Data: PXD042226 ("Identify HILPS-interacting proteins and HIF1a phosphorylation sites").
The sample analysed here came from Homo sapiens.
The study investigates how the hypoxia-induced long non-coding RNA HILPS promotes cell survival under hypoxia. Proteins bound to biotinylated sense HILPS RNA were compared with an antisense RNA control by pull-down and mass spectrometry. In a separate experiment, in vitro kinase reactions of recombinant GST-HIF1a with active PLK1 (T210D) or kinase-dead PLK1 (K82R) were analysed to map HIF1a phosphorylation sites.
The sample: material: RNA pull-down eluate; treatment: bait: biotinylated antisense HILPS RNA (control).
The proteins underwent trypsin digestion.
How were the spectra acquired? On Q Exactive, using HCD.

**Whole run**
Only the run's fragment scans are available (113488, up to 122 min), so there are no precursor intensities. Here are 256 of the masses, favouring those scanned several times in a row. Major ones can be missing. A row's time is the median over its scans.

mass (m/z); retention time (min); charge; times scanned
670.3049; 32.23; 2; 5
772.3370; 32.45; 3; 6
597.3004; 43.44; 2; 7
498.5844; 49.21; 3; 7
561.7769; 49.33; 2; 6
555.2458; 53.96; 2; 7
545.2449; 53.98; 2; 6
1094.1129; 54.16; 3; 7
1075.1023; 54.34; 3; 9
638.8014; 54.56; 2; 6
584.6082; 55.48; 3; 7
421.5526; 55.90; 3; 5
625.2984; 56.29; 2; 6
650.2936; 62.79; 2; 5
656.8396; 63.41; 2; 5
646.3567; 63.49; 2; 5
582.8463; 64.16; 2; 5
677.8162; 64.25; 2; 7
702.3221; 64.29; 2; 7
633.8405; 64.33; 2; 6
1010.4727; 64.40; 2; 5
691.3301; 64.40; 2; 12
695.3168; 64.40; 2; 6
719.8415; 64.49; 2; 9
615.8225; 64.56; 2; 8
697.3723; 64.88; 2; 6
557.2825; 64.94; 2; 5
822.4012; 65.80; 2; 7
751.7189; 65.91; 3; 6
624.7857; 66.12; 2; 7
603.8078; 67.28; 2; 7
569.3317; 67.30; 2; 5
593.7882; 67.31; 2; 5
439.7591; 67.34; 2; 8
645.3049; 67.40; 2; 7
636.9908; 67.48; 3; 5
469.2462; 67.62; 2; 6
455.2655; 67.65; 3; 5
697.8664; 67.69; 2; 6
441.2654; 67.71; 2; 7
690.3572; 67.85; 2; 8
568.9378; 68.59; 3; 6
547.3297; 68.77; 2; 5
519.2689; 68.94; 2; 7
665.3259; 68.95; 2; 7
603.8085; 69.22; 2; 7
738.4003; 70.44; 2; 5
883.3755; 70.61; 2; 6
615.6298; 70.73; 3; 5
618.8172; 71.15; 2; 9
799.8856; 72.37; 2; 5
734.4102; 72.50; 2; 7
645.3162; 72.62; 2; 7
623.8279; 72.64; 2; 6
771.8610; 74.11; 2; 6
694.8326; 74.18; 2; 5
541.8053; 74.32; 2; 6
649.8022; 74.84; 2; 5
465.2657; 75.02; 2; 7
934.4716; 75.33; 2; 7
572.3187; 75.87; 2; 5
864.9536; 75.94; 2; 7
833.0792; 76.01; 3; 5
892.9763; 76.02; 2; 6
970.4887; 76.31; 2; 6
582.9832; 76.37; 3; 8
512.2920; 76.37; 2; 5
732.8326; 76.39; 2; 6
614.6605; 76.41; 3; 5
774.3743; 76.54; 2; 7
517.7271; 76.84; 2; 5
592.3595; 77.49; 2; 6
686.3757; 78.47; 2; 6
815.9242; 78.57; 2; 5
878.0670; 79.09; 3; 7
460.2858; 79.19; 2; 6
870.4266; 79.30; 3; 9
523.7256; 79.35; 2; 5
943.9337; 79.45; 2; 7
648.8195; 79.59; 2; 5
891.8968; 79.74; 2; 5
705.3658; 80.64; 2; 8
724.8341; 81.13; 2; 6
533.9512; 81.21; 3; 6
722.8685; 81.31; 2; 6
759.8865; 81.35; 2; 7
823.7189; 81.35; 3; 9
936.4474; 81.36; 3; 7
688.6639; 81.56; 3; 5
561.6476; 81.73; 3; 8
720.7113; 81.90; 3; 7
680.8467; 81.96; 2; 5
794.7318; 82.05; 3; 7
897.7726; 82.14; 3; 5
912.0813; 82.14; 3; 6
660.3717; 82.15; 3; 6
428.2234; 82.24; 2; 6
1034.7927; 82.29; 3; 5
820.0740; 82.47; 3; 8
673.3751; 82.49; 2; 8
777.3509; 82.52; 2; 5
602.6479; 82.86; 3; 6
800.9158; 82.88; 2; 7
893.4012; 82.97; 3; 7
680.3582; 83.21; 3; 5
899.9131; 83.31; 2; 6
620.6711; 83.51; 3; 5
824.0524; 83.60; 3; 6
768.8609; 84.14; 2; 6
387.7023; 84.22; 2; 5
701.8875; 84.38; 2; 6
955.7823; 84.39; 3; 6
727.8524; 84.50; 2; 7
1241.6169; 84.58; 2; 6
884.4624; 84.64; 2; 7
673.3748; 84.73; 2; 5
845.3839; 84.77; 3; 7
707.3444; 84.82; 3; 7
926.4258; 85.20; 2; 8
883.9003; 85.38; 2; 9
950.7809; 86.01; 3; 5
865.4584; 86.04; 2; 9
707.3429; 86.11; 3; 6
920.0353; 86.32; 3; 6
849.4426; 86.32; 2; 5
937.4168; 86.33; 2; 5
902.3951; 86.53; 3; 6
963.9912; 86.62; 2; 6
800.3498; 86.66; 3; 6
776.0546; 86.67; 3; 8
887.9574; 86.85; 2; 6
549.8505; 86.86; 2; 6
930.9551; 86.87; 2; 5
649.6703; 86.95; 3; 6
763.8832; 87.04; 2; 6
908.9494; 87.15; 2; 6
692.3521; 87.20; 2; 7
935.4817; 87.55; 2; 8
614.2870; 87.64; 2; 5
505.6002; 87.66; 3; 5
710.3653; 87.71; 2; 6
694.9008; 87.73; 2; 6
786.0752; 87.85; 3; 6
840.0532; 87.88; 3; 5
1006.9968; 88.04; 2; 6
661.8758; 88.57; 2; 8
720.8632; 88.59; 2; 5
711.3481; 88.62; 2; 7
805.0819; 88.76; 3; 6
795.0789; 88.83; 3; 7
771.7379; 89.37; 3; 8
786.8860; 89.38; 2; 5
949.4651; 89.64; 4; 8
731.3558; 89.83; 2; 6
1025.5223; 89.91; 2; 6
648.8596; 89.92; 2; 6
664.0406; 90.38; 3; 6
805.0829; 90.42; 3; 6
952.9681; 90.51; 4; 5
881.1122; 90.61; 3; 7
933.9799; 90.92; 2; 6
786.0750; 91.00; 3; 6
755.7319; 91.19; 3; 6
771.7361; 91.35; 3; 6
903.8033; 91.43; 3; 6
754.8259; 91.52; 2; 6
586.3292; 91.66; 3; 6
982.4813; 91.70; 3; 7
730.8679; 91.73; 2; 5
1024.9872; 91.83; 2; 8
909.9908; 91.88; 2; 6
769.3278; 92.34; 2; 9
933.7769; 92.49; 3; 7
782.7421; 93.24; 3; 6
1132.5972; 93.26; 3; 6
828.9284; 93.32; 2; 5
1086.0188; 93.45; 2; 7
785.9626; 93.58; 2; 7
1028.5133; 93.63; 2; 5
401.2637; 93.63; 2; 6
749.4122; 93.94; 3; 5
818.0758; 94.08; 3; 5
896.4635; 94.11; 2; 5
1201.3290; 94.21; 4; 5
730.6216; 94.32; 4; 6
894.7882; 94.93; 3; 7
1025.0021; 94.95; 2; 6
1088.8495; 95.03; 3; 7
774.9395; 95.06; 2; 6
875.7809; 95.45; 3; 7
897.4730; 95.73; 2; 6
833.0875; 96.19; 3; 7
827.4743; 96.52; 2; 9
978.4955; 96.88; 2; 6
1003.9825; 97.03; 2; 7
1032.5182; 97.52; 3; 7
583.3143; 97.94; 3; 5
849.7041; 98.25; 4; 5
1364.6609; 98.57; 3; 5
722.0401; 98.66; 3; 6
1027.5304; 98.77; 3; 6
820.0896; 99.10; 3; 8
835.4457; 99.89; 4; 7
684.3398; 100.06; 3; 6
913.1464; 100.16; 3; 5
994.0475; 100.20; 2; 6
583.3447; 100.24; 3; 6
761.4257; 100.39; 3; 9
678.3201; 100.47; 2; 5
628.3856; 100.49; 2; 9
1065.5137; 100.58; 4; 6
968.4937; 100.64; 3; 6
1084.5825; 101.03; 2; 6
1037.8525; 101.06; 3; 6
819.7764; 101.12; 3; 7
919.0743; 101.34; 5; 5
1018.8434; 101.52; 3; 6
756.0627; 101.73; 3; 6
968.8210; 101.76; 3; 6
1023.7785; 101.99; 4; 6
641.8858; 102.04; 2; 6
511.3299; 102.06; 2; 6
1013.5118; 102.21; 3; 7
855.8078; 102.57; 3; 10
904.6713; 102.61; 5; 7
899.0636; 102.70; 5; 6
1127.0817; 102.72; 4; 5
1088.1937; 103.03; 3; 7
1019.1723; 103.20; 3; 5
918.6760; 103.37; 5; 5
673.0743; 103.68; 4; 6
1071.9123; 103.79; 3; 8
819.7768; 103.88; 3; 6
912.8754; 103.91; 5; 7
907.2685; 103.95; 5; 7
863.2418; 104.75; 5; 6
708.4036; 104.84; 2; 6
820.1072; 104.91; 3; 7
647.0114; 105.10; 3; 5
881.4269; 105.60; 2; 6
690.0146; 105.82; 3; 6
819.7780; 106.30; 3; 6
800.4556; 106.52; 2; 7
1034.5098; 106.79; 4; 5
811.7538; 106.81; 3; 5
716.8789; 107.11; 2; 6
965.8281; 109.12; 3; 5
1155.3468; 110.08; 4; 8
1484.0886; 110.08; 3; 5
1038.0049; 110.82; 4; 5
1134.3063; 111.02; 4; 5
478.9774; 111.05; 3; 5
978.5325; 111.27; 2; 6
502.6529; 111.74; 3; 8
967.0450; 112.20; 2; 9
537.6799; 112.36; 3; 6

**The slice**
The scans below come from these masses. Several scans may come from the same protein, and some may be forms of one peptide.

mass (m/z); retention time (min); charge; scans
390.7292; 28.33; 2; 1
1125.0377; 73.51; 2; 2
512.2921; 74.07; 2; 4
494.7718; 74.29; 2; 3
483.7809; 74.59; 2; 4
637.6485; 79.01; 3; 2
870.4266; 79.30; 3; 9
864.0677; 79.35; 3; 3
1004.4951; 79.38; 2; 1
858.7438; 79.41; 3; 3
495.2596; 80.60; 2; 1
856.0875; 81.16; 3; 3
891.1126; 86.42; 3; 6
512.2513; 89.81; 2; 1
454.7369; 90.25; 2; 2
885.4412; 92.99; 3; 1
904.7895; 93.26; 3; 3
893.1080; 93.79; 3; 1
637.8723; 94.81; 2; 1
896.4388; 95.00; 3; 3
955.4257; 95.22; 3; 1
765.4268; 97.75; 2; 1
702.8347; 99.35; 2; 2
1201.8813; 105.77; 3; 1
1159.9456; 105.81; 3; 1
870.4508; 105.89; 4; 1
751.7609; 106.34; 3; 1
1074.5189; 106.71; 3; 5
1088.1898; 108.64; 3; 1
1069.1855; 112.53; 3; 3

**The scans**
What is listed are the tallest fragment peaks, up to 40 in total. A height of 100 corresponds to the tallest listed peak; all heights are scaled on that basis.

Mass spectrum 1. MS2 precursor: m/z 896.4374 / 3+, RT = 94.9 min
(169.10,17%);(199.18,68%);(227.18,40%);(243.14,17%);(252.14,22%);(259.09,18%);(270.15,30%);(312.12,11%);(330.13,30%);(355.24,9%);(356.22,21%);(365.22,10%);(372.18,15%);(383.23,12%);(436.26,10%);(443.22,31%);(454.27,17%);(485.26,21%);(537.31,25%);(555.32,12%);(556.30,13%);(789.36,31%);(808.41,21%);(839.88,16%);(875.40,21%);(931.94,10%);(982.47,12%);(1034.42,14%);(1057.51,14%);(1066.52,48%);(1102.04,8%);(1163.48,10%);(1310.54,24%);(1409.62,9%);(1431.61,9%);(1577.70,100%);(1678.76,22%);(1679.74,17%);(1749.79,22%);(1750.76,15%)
Peak identities: y8 1034.42; y9 1163.48; y10 1310.54; y11 1409.62; y13 1577.70; y13^2 789.36; y14 1678.76; y14^2 839.88; y15 1749.79; y15^2 875.40; y16^2 931.94; y17^2 982.47; y19^2 1066.52; y20^2 1102.04; b2 227.18; b3 356.22; b4 485.26; b5 556.30; y19-H2O^2 1057.51; a2 199.18; int AP 169.10; int IE 243.14; int PAT-H2O 252.14; int EE 259.09; int PAT 270.15; int EEA-H2O 312.12; int EEA 330.13; int IEE 372.18; int PATI 383.23; int IEEA 443.22; int PATIA 454.27
Call: IIEEAPATIATPAVFEHM[+31.9898]EQC[+57.0215]AVK
ID confidence: high, 85%
Protein: Acetyl-CoA carboxylase 1 (ACACA, Q13085)

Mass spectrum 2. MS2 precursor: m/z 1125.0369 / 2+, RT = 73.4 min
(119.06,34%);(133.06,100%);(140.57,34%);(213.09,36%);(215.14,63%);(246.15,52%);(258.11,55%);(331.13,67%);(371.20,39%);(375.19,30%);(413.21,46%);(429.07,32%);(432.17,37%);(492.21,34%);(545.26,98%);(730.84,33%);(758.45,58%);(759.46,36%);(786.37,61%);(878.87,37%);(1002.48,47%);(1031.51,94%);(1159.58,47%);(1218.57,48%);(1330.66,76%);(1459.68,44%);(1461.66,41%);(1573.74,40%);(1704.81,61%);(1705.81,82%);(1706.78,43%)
Peak identities: y1 133.06; y2 246.15; y3 375.19; y10 1031.51; y16 1704.81; b2 215.14; b5 545.26; b11 1218.57; b19^2 1002.48; b4-H2O 413.21; int PD 213.09; int QE 258.11; int SEN 331.13; y16 isotope 1705.81
Call: ITSENPDEGFKPSSGTVQELN
ID confidence: high, 90%
Protein: Acetyl-CoA carboxylase 1 (ACACA, Q13085) (or a close relative)

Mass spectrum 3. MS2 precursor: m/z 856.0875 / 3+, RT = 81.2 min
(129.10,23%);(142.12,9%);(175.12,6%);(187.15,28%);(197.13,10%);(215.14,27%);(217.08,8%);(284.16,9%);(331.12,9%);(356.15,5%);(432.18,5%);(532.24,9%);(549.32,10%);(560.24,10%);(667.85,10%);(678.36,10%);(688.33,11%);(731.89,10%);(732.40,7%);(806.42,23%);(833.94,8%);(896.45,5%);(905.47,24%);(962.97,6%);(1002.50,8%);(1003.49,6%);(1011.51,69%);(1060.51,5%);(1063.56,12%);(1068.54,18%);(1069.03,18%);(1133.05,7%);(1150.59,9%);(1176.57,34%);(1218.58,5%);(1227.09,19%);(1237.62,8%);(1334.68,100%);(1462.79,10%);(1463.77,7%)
Peak identities: y1 175.12; y4 549.32; y5 678.36; y6 806.42; y9 1063.56; y10 1150.59; y11 1237.62; y12 1334.68; y12^2 667.85; y13 1462.79; y13^2 731.89; y15^2 833.94; y16^2 905.47; y17^2 962.97; y18^2 1011.51; y19^2 1068.54; y20^2 1133.05; y21^2 1176.57; y22^2 1227.09; b2 215.14; y16-H2O^2 896.45; y18-H2O^2 1002.50; y22-NH3^2 1218.58; b2-H2O 197.13; b3-H2O 284.16; a2 187.15; int SE 217.08; int SEN 331.12; int PDE[+14.0157] 356.15; int TSEN 432.18; int PDE[+14.0157]GF 560.24; int PDE[+14.0157]GFK 688.33
Call: ITSENPDE[+14.0157]GFKPSSGTVQELNFR
ID confidence: high, 85%
Protein: Acetyl-CoA carboxylase 1 (ACACA, Q13085) (or a close relative)

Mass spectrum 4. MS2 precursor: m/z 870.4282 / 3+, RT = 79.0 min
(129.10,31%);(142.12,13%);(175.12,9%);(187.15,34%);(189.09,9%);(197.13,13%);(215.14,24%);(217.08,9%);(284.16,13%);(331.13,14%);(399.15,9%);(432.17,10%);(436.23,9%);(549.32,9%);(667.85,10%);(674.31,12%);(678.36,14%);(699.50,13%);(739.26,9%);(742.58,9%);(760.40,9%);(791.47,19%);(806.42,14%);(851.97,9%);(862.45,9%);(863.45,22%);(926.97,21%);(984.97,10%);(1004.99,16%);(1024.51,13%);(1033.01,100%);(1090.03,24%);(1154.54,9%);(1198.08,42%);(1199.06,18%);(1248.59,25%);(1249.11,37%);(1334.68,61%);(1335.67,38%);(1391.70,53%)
Against scan 3, this peptide measures about 43.02 Da heavier. The peaks in common include that scan's b2, y1, y4, y5, y6, y12 and y12^2. Shifted by that mass, divided by the ion's charge: that scan's y16^2 to 926.97, y18^2 to 1033.01, y19^2 to 1090.03, y20^2 to 1154.54, y21^2 to 1198.08.
Peak identities: y1 175.12; y3 436.23; y4 549.32; y5 678.36; y6 806.42; y12 1334.68; y12^2 667.85; y13^2 760.40; y15^2 862.45; y16^2 926.97; y18^2 1033.01; y19^2 1090.03; y20^2 1154.54; y21^2 1198.08; y22^2 1248.59; b2 215.14; b2-H2O 197.13; b3-H2O 284.16; a2 187.15; int TS 189.09; int SE 217.08; int SEN 331.13; int PDEG 399.15; int TSEN 432.17
Call: ITSENPDEGFK[+57.0215]PSSGTVQELNFR
ID confidence: high, 85%
Protein: Acetyl-CoA carboxylase 1 (ACACA, Q13085) (or a close relative)

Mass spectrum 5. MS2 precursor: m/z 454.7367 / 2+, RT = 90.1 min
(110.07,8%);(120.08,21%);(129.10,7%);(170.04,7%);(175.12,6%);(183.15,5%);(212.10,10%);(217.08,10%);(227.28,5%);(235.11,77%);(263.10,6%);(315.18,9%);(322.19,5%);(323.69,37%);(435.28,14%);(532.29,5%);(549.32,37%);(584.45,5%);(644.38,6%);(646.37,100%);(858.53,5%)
Peak identities: y1 175.12; y2 322.19; y3 435.28; y4 549.32; y5 646.37; y5^2 323.69; b2 263.10; y4-NH3 532.29; y5-NH3^2 315.18; a2 235.11; int PN 212.10; imm(F) 120.08
Call: DFPNLFR
ID confidence: very high, 99%
Protein: Acetyl-CoA carboxylase 1 (ACACA, Q13085)

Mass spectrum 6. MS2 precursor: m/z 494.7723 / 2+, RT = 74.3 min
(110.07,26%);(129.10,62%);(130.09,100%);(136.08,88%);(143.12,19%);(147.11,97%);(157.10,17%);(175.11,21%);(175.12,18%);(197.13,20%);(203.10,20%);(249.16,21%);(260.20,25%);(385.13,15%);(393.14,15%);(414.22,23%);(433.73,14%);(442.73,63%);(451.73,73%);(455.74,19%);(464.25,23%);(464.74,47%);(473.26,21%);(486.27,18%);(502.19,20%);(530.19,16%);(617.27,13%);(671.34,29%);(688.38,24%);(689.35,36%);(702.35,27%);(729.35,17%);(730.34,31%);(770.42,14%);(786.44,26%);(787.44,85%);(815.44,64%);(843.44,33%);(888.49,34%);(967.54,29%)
Peak identities: y1 147.11; y2 260.20; y6 786.44; b2 203.10; b6 729.35; y1-H2O 129.10; y1-NH3 130.09; a2 175.11; prec-NH3^2 486.27; imm(Y) 136.08
Call: TTVEYLIK with a sodium ion in place of a proton (+21.982 Da); the site is not settled
ID confidence: very low, 35%
Protein: Acetyl-CoA carboxylase 1 (ACACA, Q13085), if the peptide is right

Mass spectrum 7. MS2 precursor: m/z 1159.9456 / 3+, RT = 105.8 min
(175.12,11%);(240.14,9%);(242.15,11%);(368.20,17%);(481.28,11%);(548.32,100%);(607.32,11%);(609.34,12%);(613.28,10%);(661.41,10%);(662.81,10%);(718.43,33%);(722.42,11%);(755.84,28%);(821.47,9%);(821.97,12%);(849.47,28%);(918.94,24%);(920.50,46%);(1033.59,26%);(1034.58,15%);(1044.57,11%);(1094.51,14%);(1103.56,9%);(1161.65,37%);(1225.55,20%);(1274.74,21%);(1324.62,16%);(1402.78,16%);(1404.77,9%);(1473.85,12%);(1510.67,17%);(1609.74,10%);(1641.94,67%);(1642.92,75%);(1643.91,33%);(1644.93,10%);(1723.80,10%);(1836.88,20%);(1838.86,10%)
Peak identities: y1 175.12; y4 548.32; y5 661.41; y6 718.43; y7 849.47; y8 920.50; y9 1033.59; y10 1161.65; y11 1274.74; y12 1402.78; y13 1473.85; y15 1641.94; y15^2 821.47; b2 242.15; b5 607.32; b9 1094.51; b10 1225.55; b10^2 613.28; b11 1324.62; b11^2 662.81; b13 1510.67; b13^2 755.84; b14 1609.74; b15 1723.80; b16 1836.88; b16^2 918.94; int PAA 240.14; int PAAQ 368.20; int PAAQL 481.28; int PAAQLQ 609.34; y15^2 isotope 821.97
Call: LQVEHPC[+57.0215]TEMVADVNLPAAQLQIAMGIPLYR
ID confidence: high, 90%
Protein: Acetyl-CoA carboxylase 1 (ACACA, Q13085)

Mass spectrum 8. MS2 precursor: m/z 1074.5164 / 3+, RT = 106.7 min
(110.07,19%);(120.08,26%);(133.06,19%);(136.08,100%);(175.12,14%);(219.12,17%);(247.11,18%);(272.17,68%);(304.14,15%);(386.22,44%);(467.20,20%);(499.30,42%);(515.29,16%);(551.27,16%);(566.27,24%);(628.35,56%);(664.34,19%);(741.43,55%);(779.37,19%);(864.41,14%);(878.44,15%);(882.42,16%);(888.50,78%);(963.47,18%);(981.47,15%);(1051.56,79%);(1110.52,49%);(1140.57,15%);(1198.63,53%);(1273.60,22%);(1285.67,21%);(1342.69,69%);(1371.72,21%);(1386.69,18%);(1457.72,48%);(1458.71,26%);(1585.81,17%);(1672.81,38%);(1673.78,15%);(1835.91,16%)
Peak identities: y1 175.12; y2 272.17; y3 386.22; y4 499.30; y5 628.35; y6 741.43; y7 888.50; y8 1051.56; y9 1198.63; y10 1285.67; y11 1342.69; y12 1457.72; y14 1672.81; b2 247.11; b3 304.14; b4 467.20; b5 566.27; b9 882.42; b10 981.47; b11 1110.52; b12 1273.60; b13 1386.69; b9-H2O 864.41; b10-H2O 963.47; a2 219.12; imm(F) 120.08; imm(Y) 136.08
Call: M[+15.9949]VGYVSAGTVEYLYSQDGSFYFLELNPR
ID confidence: very high, 99%
Protein: Acetyl-CoA carboxylase 1 (ACACA, Q13085)

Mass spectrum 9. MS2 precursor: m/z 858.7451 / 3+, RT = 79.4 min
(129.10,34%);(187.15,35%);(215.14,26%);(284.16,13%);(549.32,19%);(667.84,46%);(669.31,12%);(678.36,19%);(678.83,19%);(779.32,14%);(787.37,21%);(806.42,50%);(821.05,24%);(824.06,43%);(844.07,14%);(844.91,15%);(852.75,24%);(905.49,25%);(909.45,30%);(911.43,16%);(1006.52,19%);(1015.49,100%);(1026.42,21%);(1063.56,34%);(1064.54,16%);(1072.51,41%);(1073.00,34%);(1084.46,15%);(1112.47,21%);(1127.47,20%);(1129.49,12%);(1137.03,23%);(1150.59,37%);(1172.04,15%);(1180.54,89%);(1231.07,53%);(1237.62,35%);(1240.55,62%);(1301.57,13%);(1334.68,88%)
Against scan 4, the neutral mass is about 35.05 Da lighter. The peaks in common include scan 4's b2, y4, y5, y6, y12 and y12^2. Moved by the same mass, divided by the ion's charge: scan 4's y18^2 to 1015.49, y19^2 to 1072.51, y20^2 to 1137.03, y21^2 to 1180.54, y22^2 to 1231.07.
Peak identities: y4 549.32; y5 678.36; y6 806.42; y7 905.49; y9 1063.56; y10 1150.59; y11 1237.62; y12 1334.68; y12^2 667.84; y18^2 1015.49; y19^2 1072.51; y20^2 1137.03; y21^2 1180.54; y21^3 787.37; y22^2 1231.07; y22^3 821.05; b2 215.14; b7 779.32; b10 1112.47; b11 1240.55; b12^2 669.31; y21-NH3^2 1172.04; b3-H2O 284.16; a2 187.15; a10 1084.46; prec-H2O^3 852.75
Call: ITSENPDEGFKPSSGTVQELNFR with a sodium ion in place of a proton (+21.982 Da) (unlocalised)
ID confidence: high, 90%
Protein: Acetyl-CoA carboxylase 1 (ACACA, Q13085) (or a close relative)

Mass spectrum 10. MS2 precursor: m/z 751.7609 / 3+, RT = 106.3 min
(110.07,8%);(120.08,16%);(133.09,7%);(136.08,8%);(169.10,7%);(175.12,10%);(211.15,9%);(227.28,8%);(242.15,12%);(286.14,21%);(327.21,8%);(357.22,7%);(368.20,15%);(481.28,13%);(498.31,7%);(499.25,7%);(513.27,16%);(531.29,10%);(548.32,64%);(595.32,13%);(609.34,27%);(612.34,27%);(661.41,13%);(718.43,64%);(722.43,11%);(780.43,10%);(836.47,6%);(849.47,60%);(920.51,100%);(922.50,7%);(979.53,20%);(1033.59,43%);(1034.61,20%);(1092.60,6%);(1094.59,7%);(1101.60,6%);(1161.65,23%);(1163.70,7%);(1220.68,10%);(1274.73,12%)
Against scan 7, this peptide measures about 1224.55 Da lighter. Shared peaks include that scan's y4, y5, y6, y7, y8, y9, y10 and y11. Moved by the same mass: that scan's b15 to 499.25 (b5 here), b16 to 612.34 (b6 here).
Peak identities: y1 175.12; y4 548.32; y5 661.41; y6 718.43; y7 849.47; y8 920.51; y9 1033.59; y10 1161.65; y11 1274.73; b3 286.14; b5 499.25; b6 612.34; b8 780.43; b10 979.53; b11 1092.60; b12 1220.68; y4-NH3 531.29; b6-NH3 595.32; int PA 169.10; int LP 211.15; int QL 242.15; int VNL 327.21; int PAAQ 368.20; int PAAQL 481.28; int PAAQLQ 609.34; imm(Y) 136.08
Call: VADVNLPAAQLQIAMGIPLYR
ID confidence: very high, 99%
Protein: Acetyl-CoA carboxylase 1 (ACACA, Q13085)

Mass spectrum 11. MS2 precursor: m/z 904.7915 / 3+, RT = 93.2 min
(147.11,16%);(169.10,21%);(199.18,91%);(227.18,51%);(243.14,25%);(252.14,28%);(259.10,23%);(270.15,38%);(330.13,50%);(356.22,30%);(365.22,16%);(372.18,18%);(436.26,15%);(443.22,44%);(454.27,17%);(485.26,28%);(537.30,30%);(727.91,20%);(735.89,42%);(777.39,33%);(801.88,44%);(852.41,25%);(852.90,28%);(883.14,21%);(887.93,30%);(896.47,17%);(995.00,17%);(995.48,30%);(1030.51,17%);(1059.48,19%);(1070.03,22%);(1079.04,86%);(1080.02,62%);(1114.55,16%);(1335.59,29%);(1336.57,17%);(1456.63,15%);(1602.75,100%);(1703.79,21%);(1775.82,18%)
Peak identities: y1 147.11; y8 1059.48; y10 1335.59; y13 1602.75; y13^2 801.88; y14 1703.79; y14^2 852.41; y15^2 887.93; y17^2 995.00; y18^2 1030.51; y19^2 1079.04; y20^2 1114.55; b2 227.18; b3 356.22; b4 485.26; y19-H2O^2 1070.03; a2 199.18; int AP 169.10; int IE 243.14; int PAT-H2O 252.14; int EE 259.10; int PAT 270.15; int EEA 330.13; int IEE 372.18; int IEEA 443.22; int PATIA 454.27
Call: IIEEAPATIATPAVFEH[+57.0215]MEQC[+57.0215]AVK
ID confidence: very low, 35%
Lower-ranked matches: IIEEAPATIATPAVFEHME[+57.0215]QC[+57.0215]AVK - very low, 25%; IIEEAPATIATPAVFEHM[+57.0215]EQC[+57.0215]AVK - very low, 15%
Protein: Acetyl-CoA carboxylase 1 (ACACA, Q13085), if the peptide is right

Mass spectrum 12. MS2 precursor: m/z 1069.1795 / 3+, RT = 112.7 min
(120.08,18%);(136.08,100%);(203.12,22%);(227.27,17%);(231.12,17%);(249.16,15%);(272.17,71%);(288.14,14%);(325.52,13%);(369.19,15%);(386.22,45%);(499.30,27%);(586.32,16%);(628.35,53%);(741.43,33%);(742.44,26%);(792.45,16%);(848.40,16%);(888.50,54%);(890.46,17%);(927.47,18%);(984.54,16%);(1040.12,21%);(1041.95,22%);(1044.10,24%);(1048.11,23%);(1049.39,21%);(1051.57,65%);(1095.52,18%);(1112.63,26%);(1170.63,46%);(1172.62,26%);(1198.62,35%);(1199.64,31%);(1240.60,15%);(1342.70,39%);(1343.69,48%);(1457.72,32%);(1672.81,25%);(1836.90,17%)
Compared with scan 8, the neutral mass is about 16.01 Da lighter. Recurring here: scan 8's y5, y6, y7, y8, y9, y11, y12 and y14.
Peak identities: y2 272.17; y3 386.22; y4 499.30; y5 628.35; y6 741.43; y7 888.50; y8 1051.57; y9 1198.62; y11 1342.70; y12 1457.72; y14 1672.81; b2 231.12; b3 288.14; y3-NH3 369.19; y21-H2O^2 1240.60; b9-H2O 848.40; a2 203.12; imm(F) 120.08; imm(Y) 136.08
Call: MVGYVSAGTVEYLYSQDGSFYFLELNPR
ID confidence: high, 90%
Protein: Acetyl-CoA carboxylase 1 (ACACA, Q13085)

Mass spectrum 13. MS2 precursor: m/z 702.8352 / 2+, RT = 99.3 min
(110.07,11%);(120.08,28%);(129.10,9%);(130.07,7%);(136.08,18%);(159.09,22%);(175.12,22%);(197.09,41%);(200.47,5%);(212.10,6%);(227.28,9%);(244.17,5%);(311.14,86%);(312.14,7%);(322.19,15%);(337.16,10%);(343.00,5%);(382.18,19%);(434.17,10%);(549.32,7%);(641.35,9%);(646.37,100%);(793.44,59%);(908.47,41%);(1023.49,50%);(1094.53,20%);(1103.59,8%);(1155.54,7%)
Compared with scan 5, this peptide measures about 496.20 Da heavier. The peaks in common include scan 5's y1, y2, y4 and y5.
Peak identities: y1 175.12; y2 322.19; y4 549.32; y5 646.37; y6 793.44; y7 908.47; y8 1023.49; y9 1094.53; b2 197.09; b3 311.14; b4 382.18; int PN 212.10; imm(F) 120.08
Call: VN[-17.0265]NADDFPNLFR
ID confidence: moderate, 70%
Protein: Acetyl-CoA carboxylase 1 (ACACA, Q13085), if the peptide is right

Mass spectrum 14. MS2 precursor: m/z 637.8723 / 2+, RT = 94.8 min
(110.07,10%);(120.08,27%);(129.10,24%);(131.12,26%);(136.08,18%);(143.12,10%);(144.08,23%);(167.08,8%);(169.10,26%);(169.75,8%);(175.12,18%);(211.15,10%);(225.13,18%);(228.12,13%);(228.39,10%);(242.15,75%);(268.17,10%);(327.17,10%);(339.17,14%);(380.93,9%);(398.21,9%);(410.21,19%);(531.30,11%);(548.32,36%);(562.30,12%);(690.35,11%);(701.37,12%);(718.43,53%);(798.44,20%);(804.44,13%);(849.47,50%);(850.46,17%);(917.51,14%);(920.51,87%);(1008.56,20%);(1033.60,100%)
Compared with scan 10, the neutral mass is about 978.53 Da lighter. Recurring here: scan 10's y1, y4, y6, y7, y8 and y9. Moved by the same mass: that scan's b12 to 242.15 (b2 here).
Peak identities: y1 175.12; y4 548.32; y6 718.43; y7 849.47; y8 920.51; y9 1033.60; b2 242.15; y4-NH3 531.30; b2-NH3 225.13; int IP 211.15; int GIP 268.17; imm(Y) 136.08
Call: LQIAMGIPLYR
ID confidence: very high, 99%
Protein: Acetyl-CoA carboxylase 1 (ACACA, Q13085)

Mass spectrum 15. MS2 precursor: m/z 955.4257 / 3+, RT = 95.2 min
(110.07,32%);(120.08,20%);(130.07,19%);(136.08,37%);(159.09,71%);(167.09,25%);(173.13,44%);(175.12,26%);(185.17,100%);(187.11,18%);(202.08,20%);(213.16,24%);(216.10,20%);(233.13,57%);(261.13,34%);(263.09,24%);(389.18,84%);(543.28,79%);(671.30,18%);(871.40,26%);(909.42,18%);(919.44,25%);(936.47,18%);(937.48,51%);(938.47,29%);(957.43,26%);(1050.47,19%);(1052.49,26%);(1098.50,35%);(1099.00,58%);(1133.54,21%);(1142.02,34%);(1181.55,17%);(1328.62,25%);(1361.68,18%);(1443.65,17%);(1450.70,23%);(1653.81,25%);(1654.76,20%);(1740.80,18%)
Peak identities: y1 175.12; y4 543.28; y8 937.48; y9 1052.49; y10 1181.55; y11 1328.62; y12 1443.65; y14 1653.81; y15 1740.80; y19^2 1098.50; y20^2 1142.02; b2 263.09; y16-H2O^2 919.44; imm(H) 110.07; imm(F) 120.08; imm(Y) 136.08; imm(W) 159.09; y19^2 isotope 1099.00
Call: MMYGVSPWGDSPIDFEDSAHVPC[+71.0371]PR
ID confidence: low, 40%
Protein: Acetyl-CoA carboxylase 1 (ACACA, Q13085), if the peptide is right

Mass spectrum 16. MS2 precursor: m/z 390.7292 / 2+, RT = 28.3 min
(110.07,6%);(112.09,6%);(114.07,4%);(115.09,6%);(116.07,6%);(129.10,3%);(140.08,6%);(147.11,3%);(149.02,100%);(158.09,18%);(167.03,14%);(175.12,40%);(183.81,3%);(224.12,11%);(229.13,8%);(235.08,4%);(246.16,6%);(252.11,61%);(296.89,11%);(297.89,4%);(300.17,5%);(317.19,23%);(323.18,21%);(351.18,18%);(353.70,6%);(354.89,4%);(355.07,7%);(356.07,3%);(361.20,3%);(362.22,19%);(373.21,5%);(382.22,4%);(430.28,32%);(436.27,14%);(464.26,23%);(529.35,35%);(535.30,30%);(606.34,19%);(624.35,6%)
Peak identities: y1 175.12; y2 246.16; y3 317.19; y4 430.28; y5 529.35; y6^2 362.22; b2 252.11; b3 351.18; b4 464.26; b5 535.30; b6 606.34; y1-NH3 158.09; y2-NH3 229.13; y3-NH3 300.17; y6-NH3^2 353.70; a2 224.12; a3 323.18; a4 436.27; prec-NH3^2 382.22; imm(H) 110.07; imm(R-NH3) 112.09
Call: GH[+57.0215]VIAAR
ID confidence: low, 40%
Lower-ranked matches: [+57.0215]-GHVIAAR - very low, 35%
Protein: Acetyl-CoA carboxylase 1 (ACACA, Q13085) (or a close relative), if the peptide is right

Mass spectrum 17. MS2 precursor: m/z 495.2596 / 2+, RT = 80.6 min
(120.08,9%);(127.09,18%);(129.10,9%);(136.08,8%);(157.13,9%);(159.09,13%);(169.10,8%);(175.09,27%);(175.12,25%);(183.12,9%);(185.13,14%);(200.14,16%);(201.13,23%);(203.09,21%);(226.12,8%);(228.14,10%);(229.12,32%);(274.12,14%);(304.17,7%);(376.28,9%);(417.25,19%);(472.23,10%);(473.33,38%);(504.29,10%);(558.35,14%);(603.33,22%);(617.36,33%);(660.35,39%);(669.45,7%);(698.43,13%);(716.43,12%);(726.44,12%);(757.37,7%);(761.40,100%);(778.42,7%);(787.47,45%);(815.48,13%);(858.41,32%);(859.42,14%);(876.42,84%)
Peak identities: no assignments
Call: unknown

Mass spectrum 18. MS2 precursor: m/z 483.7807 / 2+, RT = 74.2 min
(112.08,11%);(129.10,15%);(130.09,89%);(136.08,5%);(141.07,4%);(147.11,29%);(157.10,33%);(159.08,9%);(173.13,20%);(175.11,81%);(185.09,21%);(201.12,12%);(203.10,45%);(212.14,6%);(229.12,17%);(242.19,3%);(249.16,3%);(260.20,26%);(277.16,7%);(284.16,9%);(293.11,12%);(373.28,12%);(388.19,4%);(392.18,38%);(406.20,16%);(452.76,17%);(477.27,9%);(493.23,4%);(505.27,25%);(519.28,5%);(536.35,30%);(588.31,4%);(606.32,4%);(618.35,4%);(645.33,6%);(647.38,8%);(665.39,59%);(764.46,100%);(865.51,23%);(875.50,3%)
Peak identities: y1 147.11; y2 260.20; y3 373.28; y4 536.35; y5 665.39; y6 764.46; y7 865.51; b2 203.10; y1-H2O 129.10; y1-NH3 130.09; y2-H2O 242.19; y5-H2O 647.38; b2-H2O 185.09; b3-H2O 284.16; a2 175.11; int TV-CO 173.13; int TV 201.12; int VE 229.12; int YL-CO 249.16; int YL 277.16; int EY 293.11; int EYL-H2O 388.19; int VEY 392.18; int EYL 406.20; int TVEY 493.23; int VEYL 505.27; int EYLI 519.28; imm(Y) 136.08
Call: TTVEYLIK
ID confidence: very high, 99%
Protein: Acetyl-CoA carboxylase 1 (ACACA, Q13085)

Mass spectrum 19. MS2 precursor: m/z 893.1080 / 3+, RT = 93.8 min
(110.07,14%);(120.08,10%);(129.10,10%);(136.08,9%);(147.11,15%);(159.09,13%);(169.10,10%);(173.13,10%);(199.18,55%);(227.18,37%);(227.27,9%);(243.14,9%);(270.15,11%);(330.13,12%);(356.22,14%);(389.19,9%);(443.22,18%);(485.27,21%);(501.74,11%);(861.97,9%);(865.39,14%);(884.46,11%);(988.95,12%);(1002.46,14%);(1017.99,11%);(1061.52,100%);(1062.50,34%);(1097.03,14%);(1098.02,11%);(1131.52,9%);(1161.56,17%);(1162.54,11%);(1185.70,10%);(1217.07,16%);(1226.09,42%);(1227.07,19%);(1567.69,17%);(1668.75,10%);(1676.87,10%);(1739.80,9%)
Peak identities: y1 147.11; y7 865.39; y8 1002.46; y8^2 501.74; y13 1567.69; y14 1668.75; y15 1739.80; y19^2 1061.52; y20^2 1097.03; y21^2 1161.56; y22^2 1226.09; b2 227.18; b3 356.22; b4 485.27; y1-H2O 129.10; y22-H2O^2 1217.07; a2 199.18; int AP 169.10; int IE 243.14; int PAT 270.15; int EEA 330.13; int IEEA 443.22; imm(H) 110.07; imm(F) 120.08
Call: IIEEAPATIATPAVFEHMEQC[+57.0215]AVK plus a sodium ion in place of a proton (+21.982 Da), site not determined
ID confidence: low, 40%
Protein: Acetyl-CoA carboxylase 1 (ACACA, Q13085), if the peptide is right

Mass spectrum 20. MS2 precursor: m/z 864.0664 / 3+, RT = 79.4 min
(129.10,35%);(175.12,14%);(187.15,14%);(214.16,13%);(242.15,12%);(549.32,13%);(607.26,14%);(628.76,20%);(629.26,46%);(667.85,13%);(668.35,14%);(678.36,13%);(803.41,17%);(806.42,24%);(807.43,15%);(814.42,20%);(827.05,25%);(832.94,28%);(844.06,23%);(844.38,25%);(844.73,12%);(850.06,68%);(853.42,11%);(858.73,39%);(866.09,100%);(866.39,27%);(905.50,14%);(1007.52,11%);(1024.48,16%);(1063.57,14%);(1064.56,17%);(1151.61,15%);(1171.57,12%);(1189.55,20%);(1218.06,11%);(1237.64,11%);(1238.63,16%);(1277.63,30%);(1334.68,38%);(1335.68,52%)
Peak identities: y1 175.12; y4 549.32; y5 678.36; y6 806.42; y7 905.50; y9 1063.57; y11 1237.64; y12 1334.68; y12^2 667.85; b11^2 628.76; a2 187.15; y12^2 isotope 668.35; y9 isotope 1064.56; y12 isotope 1335.68
Call: ITSENPDEGFKPSSGTVQELNFR with a potassium ion in place of a proton (+37.956 Da) (unlocalised)
ID confidence: low, 40%
Protein: Acetyl-CoA carboxylase 1 (ACACA, Q13085) (or a close relative), if the peptide is right

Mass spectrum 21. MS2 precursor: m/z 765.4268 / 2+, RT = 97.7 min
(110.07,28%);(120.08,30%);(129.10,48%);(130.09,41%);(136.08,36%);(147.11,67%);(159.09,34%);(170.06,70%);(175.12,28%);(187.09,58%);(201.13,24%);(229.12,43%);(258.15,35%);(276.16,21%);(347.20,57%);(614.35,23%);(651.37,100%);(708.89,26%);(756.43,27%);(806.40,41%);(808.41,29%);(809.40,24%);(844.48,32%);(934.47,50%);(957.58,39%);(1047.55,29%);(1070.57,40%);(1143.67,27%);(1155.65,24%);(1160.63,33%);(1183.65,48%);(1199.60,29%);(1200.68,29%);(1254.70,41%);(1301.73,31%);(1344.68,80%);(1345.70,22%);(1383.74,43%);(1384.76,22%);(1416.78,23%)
Peak identities: y1 147.11; y2 276.16; y3 347.20; y7 844.48; y8 957.58; y9 1143.67; y10 1200.68; y11 1301.73; y11^2 651.37; y12 1416.78; y12^2 708.89; b2 229.12; b9 1070.57; b10 1183.65; b11 1254.70; b12 1383.74; y1-H2O 129.10; y1-NH3 130.09; y2-H2O 258.15; a2 201.13; prec-H2O^2 756.43; imm(W) 159.09
Call: IDTGWLDRLIAEK
ID confidence: very high, 99%
Protein: Acetyl-CoA carboxylase 1 (ACACA, Q13085)

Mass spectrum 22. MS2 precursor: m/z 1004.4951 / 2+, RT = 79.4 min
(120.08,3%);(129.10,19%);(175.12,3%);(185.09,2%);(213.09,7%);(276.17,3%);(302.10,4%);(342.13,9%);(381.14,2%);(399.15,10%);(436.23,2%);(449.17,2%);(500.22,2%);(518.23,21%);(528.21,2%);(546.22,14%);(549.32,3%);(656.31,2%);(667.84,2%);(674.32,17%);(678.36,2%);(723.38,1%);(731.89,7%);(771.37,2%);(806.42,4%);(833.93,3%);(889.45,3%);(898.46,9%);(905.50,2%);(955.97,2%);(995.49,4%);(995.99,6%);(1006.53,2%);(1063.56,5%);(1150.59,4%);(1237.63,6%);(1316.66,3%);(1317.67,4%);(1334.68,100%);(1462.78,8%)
Relative to scan 4, this peptide measures about 601.29 Da lighter. The peaks in common include that scan's y1, y3, y4, y5, y6, y12 and y12^2.
Peak identities: y1 175.12; y3 436.23; y4 549.32; y5 678.36; y6 806.42; y7 905.50; y8 1006.53; y9 1063.56; y10 1150.59; y11 1237.63; y12 1334.68; y12^2 667.84; y13 1462.78; y13^2 731.89; y15^2 833.93; y16^2 898.46; y17^2 955.97; b2 213.09; b3 342.13; b4 399.15; b5 546.22; b6 674.32; b7 771.37; y12-H2O 1316.66; y13-NH3^2 723.38; y16-H2O^2 889.45; b4-H2O 381.14; b5-H2O 528.21; b6-H2O 656.31; a2 185.09; a5 518.23; prec-H2O^2 995.49; prec-NH3^2 995.99; int FK 276.17; int DEG 302.10; int DEGF 449.17; imm(F) 120.08; y12-H2O isotope 1317.67
Call: PDEGFKPSSGTVQELNFR
ID confidence: very high, 99%
Protein: Acetyl-CoA carboxylase 1 (ACACA, Q13085) (or a close relative)

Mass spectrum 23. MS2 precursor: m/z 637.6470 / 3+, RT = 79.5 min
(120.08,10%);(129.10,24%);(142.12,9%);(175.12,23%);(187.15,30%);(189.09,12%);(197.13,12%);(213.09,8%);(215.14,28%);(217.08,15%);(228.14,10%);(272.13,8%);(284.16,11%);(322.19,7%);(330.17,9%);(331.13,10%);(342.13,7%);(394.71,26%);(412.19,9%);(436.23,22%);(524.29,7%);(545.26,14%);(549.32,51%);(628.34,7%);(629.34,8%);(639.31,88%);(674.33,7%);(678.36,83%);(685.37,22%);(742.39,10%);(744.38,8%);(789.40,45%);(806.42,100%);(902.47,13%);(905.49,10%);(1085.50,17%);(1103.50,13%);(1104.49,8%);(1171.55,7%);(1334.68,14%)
Relative to scan 22, the neutral mass is about 97.06 Da lighter. Recurring here: that scan's y1, y3, y4, y5, y6, y7 and y12. Moved by the same mass: that scan's b7 to 674.33 (b6 here).
Peak identities: y1 175.12; y2 322.19; y3 436.23; y4 549.32; y5 678.36; y6 806.42; y7 905.49; y12 1334.68; b6 674.33; y6-NH3 789.40; y6-H2O^2 394.71; a2 217.08; int VQ 228.14; int PSS 272.13; imm(F) 120.08
Call: DEGFKPSSGTVQELNFR
ID confidence: very high, 99%
Protein: Acetyl-CoA carboxylase 1 (ACACA, Q13085) (or a close relative)

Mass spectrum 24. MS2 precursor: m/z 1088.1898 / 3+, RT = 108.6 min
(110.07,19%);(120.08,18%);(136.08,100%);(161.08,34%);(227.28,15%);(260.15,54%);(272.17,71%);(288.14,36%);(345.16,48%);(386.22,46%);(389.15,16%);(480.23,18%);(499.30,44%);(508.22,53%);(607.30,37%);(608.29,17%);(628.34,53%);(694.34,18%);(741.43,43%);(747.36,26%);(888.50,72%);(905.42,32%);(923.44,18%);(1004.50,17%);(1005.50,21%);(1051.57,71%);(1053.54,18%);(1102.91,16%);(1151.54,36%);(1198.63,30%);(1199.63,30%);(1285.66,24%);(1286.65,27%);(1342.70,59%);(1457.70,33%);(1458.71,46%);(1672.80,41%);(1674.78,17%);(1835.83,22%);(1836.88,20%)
Relative to scan 12, the neutral mass is about 57.03 Da heavier. Shared peaks include that scan's y5, y6, y7, y8, y9, y11, y12 and y14.
Peak identities: y2 272.17; y3 386.22; y4 499.30; y5 628.34; y6 741.43; y7 888.50; y8 1051.57; y9 1198.63; y10 1285.66; y11 1342.70; y12 1457.70; y14 1672.80; y15 1835.83; b2 288.14; b3 345.16; b4 508.22; b5 607.30; b6 694.34; b9 923.44; b11 1151.54; b7-H2O 747.36; b9-H2O 905.42; b10-H2O 1004.50; a1 161.08; a2 260.15; a4 480.23; imm(F) 120.08; imm(Y) 136.08; y9 isotope 1199.63; y12 isotope 1458.71
Call: [+57.0215]-MVGYVSAGTVEYLYSQDGSFYFLELNPR
ID confidence: moderate, 70%
Protein: Acetyl-CoA carboxylase 1 (ACACA, Q13085), if the peptide is right

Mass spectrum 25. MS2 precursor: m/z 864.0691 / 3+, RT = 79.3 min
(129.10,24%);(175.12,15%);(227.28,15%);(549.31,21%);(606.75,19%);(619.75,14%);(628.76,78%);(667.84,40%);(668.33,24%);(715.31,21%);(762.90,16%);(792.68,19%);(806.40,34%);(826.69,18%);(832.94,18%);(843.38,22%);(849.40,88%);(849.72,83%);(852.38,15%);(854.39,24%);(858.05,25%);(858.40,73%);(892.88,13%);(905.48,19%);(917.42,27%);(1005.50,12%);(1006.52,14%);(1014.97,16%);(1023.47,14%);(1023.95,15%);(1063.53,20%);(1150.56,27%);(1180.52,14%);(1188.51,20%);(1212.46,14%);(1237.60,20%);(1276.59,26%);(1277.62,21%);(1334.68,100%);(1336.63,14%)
Peak identities: y1 175.12; y4 549.31; y6 806.40; y7 905.48; y8 1006.52; y9 1063.53; y10 1150.56; y11 1237.60; y12 1334.68; y12^2 667.84; y16^2 917.42; y18^2 1023.47; y21^2 1188.51; y21^3 792.68; b11^2 628.76; b17^2 892.88; y18-NH3^2 1014.97; b11-H2O^2 619.75; prec-H2O^3 858.05; prec-NH3^3 858.40
Call: ITSENPDEGFKPSSGTVQELNFR with a potassium ion in place of a proton (+37.956 Da) (unlocalised)
ID confidence: low, 40%
Protein: Acetyl-CoA carboxylase 1 (ACACA, Q13085) (or a close relative), if the peptide is right

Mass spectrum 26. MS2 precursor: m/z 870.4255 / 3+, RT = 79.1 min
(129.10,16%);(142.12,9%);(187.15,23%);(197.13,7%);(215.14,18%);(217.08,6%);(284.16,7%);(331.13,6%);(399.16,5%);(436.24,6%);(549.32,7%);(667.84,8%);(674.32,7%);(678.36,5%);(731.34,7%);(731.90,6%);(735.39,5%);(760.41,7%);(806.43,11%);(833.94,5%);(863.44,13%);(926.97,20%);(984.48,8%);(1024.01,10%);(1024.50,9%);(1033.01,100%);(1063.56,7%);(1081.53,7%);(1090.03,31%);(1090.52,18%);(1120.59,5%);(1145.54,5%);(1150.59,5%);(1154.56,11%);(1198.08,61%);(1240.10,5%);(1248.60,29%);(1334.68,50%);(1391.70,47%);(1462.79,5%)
Peak identities: no assignments
Call: unassigned

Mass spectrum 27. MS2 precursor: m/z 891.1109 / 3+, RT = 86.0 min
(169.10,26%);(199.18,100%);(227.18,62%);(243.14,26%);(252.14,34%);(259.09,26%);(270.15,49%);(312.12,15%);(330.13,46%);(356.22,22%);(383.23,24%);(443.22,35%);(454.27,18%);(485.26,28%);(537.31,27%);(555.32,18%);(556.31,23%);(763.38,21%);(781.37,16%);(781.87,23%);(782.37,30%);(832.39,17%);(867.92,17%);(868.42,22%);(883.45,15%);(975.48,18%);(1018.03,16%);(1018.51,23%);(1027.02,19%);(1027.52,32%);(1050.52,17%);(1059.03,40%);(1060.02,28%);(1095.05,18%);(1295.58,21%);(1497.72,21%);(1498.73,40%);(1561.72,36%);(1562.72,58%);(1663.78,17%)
Peak identities: y13 1561.72; y13^2 781.37; b2 227.18; b3 356.22; b4 485.26; y13-CH4SO 1497.72; a2 199.18; int PAT-H2O 252.14; int PAT 270.15; int EEA-H2O 312.12; int EEA 330.13; int PATI 383.23; int IEEA 443.22; int PATIA 454.27; int PATIAT 555.32; y13^2 isotope 781.87; y13^2 2nd isotope 782.37; y13 isotope 1562.72
Call: IIEEAPATIATPAVFEHM[+15.9949]EQC[+57.0215]AVK
ID confidence: very low, 35%
Protein: Acetyl-CoA carboxylase 1 (ACACA, Q13085), if the peptide is right

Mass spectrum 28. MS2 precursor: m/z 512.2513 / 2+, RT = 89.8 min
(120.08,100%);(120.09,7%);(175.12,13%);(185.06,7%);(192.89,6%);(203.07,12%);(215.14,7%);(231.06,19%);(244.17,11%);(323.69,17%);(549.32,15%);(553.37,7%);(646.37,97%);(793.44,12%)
Against scan 5, the neutral mass is about 115.03 Da heavier. Recurring here: scan 5's y1, y4, y5 and y5^2.
Peak identities: y1 175.12; y4 549.32; y5 646.37; y5^2 323.69; y6 793.44; b2 231.06; a2 203.07; imm(F) 120.08
Call: DDFPNLFR
ID confidence: very high, 99%
Protein: Acetyl-CoA carboxylase 1 (ACACA, Q13085)

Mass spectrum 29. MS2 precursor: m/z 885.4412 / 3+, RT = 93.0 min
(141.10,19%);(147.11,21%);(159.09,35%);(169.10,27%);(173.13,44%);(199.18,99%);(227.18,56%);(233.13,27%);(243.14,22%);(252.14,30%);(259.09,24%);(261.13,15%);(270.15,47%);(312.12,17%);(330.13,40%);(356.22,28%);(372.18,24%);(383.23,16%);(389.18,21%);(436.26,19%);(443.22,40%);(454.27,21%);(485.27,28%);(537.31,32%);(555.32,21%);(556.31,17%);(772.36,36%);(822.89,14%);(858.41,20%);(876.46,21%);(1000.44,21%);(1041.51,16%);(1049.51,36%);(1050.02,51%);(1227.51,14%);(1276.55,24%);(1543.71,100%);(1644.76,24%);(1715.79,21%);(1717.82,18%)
Peak identities: no assignments
Call: unknown

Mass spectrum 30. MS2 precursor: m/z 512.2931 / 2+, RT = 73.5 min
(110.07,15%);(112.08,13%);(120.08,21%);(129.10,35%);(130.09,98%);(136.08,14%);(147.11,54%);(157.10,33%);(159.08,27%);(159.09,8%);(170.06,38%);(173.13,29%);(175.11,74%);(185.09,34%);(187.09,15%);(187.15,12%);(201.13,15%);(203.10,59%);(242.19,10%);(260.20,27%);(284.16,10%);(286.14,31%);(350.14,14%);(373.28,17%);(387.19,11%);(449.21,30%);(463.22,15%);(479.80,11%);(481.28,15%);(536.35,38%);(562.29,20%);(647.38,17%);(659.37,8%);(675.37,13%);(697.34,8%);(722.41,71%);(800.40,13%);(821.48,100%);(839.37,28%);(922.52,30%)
Relative to scan 18, the neutral mass is about 57.02 Da heavier. The peaks in common include that scan's b2, y1, y2, y3 and y4. Moved by the same mass: scan 18's y5 to 722.41, y6 to 821.48, y7 to 922.52.
Peak identities: y1 147.11; y2 260.20; y3 373.28; y4 536.35; y5 722.41; y6 821.48; y7 922.52; b2 203.10; y1-H2O 129.10; y1-NH3 130.09; y2-H2O 242.19; b2-H2O 185.09; b3-H2O 284.16; a2 175.11; int TV-CO 173.13; int TV 201.13; int VE[+57.0215] 286.14; int E[+57.0215]Y 350.14; int TVE[+57.0215] 387.19; int VE[+57.0215]Y 449.21; int E[+57.0215]YL 463.22; int VE[+57.0215]YL 562.29; imm(Y) 136.08
Call: TTVE[+57.0215]YLIK
ID confidence: high, 90%
Protein: Acetyl-CoA carboxylase 1 (ACACA, Q13085)

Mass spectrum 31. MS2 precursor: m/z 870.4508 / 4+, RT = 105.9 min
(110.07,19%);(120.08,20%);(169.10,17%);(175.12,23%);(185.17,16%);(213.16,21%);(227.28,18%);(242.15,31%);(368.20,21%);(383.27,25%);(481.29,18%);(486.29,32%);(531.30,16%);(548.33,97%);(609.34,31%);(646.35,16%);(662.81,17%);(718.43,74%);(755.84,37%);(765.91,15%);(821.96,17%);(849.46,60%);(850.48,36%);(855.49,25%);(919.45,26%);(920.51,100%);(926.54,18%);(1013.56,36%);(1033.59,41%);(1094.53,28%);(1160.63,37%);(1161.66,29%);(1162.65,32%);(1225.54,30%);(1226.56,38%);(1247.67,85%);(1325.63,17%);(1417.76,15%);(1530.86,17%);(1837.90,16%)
Peak identities: y1 175.12; y4 548.33; y6 718.43; y7 849.46; y8 920.51; y9 1033.59; y10 1161.66; b2 242.15; b10 1225.54; b11^2 662.81; b13^2 755.84; y4-NH3 531.30; int PA 169.10; int PAAQ 368.20; int PAAQLQ 609.34; imm(H) 110.07; y10 isotope 1162.65
Call: LQVEHPC[+57.0215]TEMVADVNLPAAQLQIAMGIPLYR selected as M+1
ID confidence: very low, 35%
Lower-ranked matches: LQVEHPC[+57.0215]TEMVADVNLPAAQ[+0.9840]LQIAMGIPLYR - very low, 35%; LQVEHPC[+57.0215]TEMVADVNLPAAQLQ[+0.9840]IAMGIPLYR - very low, 10%; LQVEHPC[+57.0215]TEMVADVN[+0.9840]LPAAQLQIAMGIPLYR - very low, 5%
Protein: Acetyl-CoA carboxylase 1 (ACACA, Q13085)

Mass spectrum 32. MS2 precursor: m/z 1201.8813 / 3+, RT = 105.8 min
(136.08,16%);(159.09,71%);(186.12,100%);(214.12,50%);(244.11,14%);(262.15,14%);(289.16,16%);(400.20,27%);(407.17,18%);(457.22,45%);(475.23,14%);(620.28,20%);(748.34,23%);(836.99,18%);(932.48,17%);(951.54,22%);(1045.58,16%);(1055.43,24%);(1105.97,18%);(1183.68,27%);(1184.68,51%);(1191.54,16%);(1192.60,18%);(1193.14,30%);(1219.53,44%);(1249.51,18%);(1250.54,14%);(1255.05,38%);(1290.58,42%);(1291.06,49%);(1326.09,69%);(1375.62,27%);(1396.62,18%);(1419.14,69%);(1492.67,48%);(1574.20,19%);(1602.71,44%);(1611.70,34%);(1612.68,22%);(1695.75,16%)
Peak identities: y2 289.16; y4 475.23; y6 748.34; y8 1055.43; y10 1249.51; y13 1611.70; y18^2 1105.97; y21^2 1219.53; y22^2 1255.05; y23^2 1290.58; y24^2 1326.09; y25^2 1375.62; y26^2 1419.14; y27^2 1492.67; y28^2 1574.20; y29^2 1602.71; y30^2 1695.75; b2 214.12; b3 400.20; b4 457.22; b5 620.28; a2 186.12; int WG 244.11; int WGY 407.17; imm(Y) 136.08; imm(W) 159.09
Call: NVWGYFSVAAAGGLHEFADSQFGHC[+57.0215]FSWGENR
ID confidence: very high, 99%
Protein: Acetyl-CoA carboxylase 1 (ACACA, Q13085)

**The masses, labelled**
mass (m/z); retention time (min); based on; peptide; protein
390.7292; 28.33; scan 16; GH[+57.0215]VIAAR (only a guess); ACACA (or a close relative), if the peptide is right
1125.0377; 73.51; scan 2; ITSENPDEGFKPSSGTVQELN; ACACA (or a close relative)
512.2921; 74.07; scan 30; TTVE[+57.0215]YLIK; ACACA
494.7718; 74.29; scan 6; TTVEYLIK with a sodium ion in place of a proton (+21.982 Da); the site is not settled (only a guess); ACACA, if the peptide is right
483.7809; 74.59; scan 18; TTVEYLIK; ACACA
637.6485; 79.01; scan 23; DEGFKPSSGTVQELNFR; ACACA (or a close relative)
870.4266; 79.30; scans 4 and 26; ITSENPDEGFK[+57.0215]PSSGTVQELNFR; ACACA (or a close relative)
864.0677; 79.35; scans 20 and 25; ITSENPDEGFKPSSGTVQELNFR with a potassium ion in place of a proton (+37.956 Da) (unlocalised) (only a guess); ACACA (or a close relative), if the peptide is right
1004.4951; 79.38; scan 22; PDEGFKPSSGTVQELNFR; ACACA (or a close relative)
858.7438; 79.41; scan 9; ITSENPDEGFKPSSGTVQELNFR with a sodium ion in place of a proton (+21.982 Da) (unlocalised); ACACA (or a close relative)
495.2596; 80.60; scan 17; unlabelled; -
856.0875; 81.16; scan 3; ITSENPDE[+14.0157]GFKPSSGTVQELNFR; ACACA (or a close relative)
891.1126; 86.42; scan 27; IIEEAPATIATPAVFEHM[+15.9949]EQC[+57.0215]AVK (only a guess); ACACA, if the peptide is right
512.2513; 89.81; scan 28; DDFPNLFR; ACACA
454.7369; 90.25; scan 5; DFPNLFR; ACACA
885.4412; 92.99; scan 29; unlabelled; -
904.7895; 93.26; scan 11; IIEEAPATIATPAVFEH[+57.0215]MEQC[+57.0215]AVK (only a guess); ACACA, if the peptide is right
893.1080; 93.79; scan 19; IIEEAPATIATPAVFEHMEQC[+57.0215]AVK, carrying a sodium ion in place of a proton (+21.982 Da) at an undetermined site (only a guess); ACACA, if the peptide is right
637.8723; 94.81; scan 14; LQIAMGIPLYR; ACACA
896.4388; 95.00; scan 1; IIEEAPATIATPAVFEHM[+31.9898]EQC[+57.0215]AVK; ACACA
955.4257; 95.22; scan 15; MMYGVSPWGDSPIDFEDSAHVPC[+71.0371]PR (only a guess); ACACA, if the peptide is right
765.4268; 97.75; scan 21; IDTGWLDRLIAEK; ACACA
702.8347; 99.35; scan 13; VN[-17.0265]NADDFPNLFR (uncertain); ACACA, if the peptide is right
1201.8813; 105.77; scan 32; NVWGYFSVAAAGGLHEFADSQFGHC[+57.0215]FSWGENR; ACACA
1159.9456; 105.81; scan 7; LQVEHPC[+57.0215]TEMVADVNLPAAQLQIAMGIPLYR; ACACA
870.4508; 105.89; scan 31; LQVEHPC[+57.0215]TEMVADVNLPAAQLQIAMGIPLYR selected as M+1 (modification uncertain); ACACA
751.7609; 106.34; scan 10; VADVNLPAAQLQIAMGIPLYR; ACACA
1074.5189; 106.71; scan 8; M[+15.9949]VGYVSAGTVEYLYSQDGSFYFLELNPR; ACACA
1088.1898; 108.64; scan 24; [+57.0215]-MVGYVSAGTVEYLYSQDGSFYFLELNPR (uncertain); ACACA, if the peptide is right
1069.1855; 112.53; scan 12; MVGYVSAGTVEYLYSQDGSFYFLELNPR; ACACA

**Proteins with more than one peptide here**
- Scans 1, 2, 3, 4, 5, 7, 8, 9, 10, 12, 14, 18, 21, 22, 23, 28, 30, 31 and 32: 14 peptides of Acetyl-CoA carboxylase 1 (ACACA, Q13085). These scans cover residues 328-335, 387-410, 414-472, 510-532, 536-567, 589-596 and 608-620 of its 2346 residues. 4 of the peptides could also come from a close relative. Scans 6, 11, 13, 15, 16, 19, 20, 24, 25 and 27 may belong here too.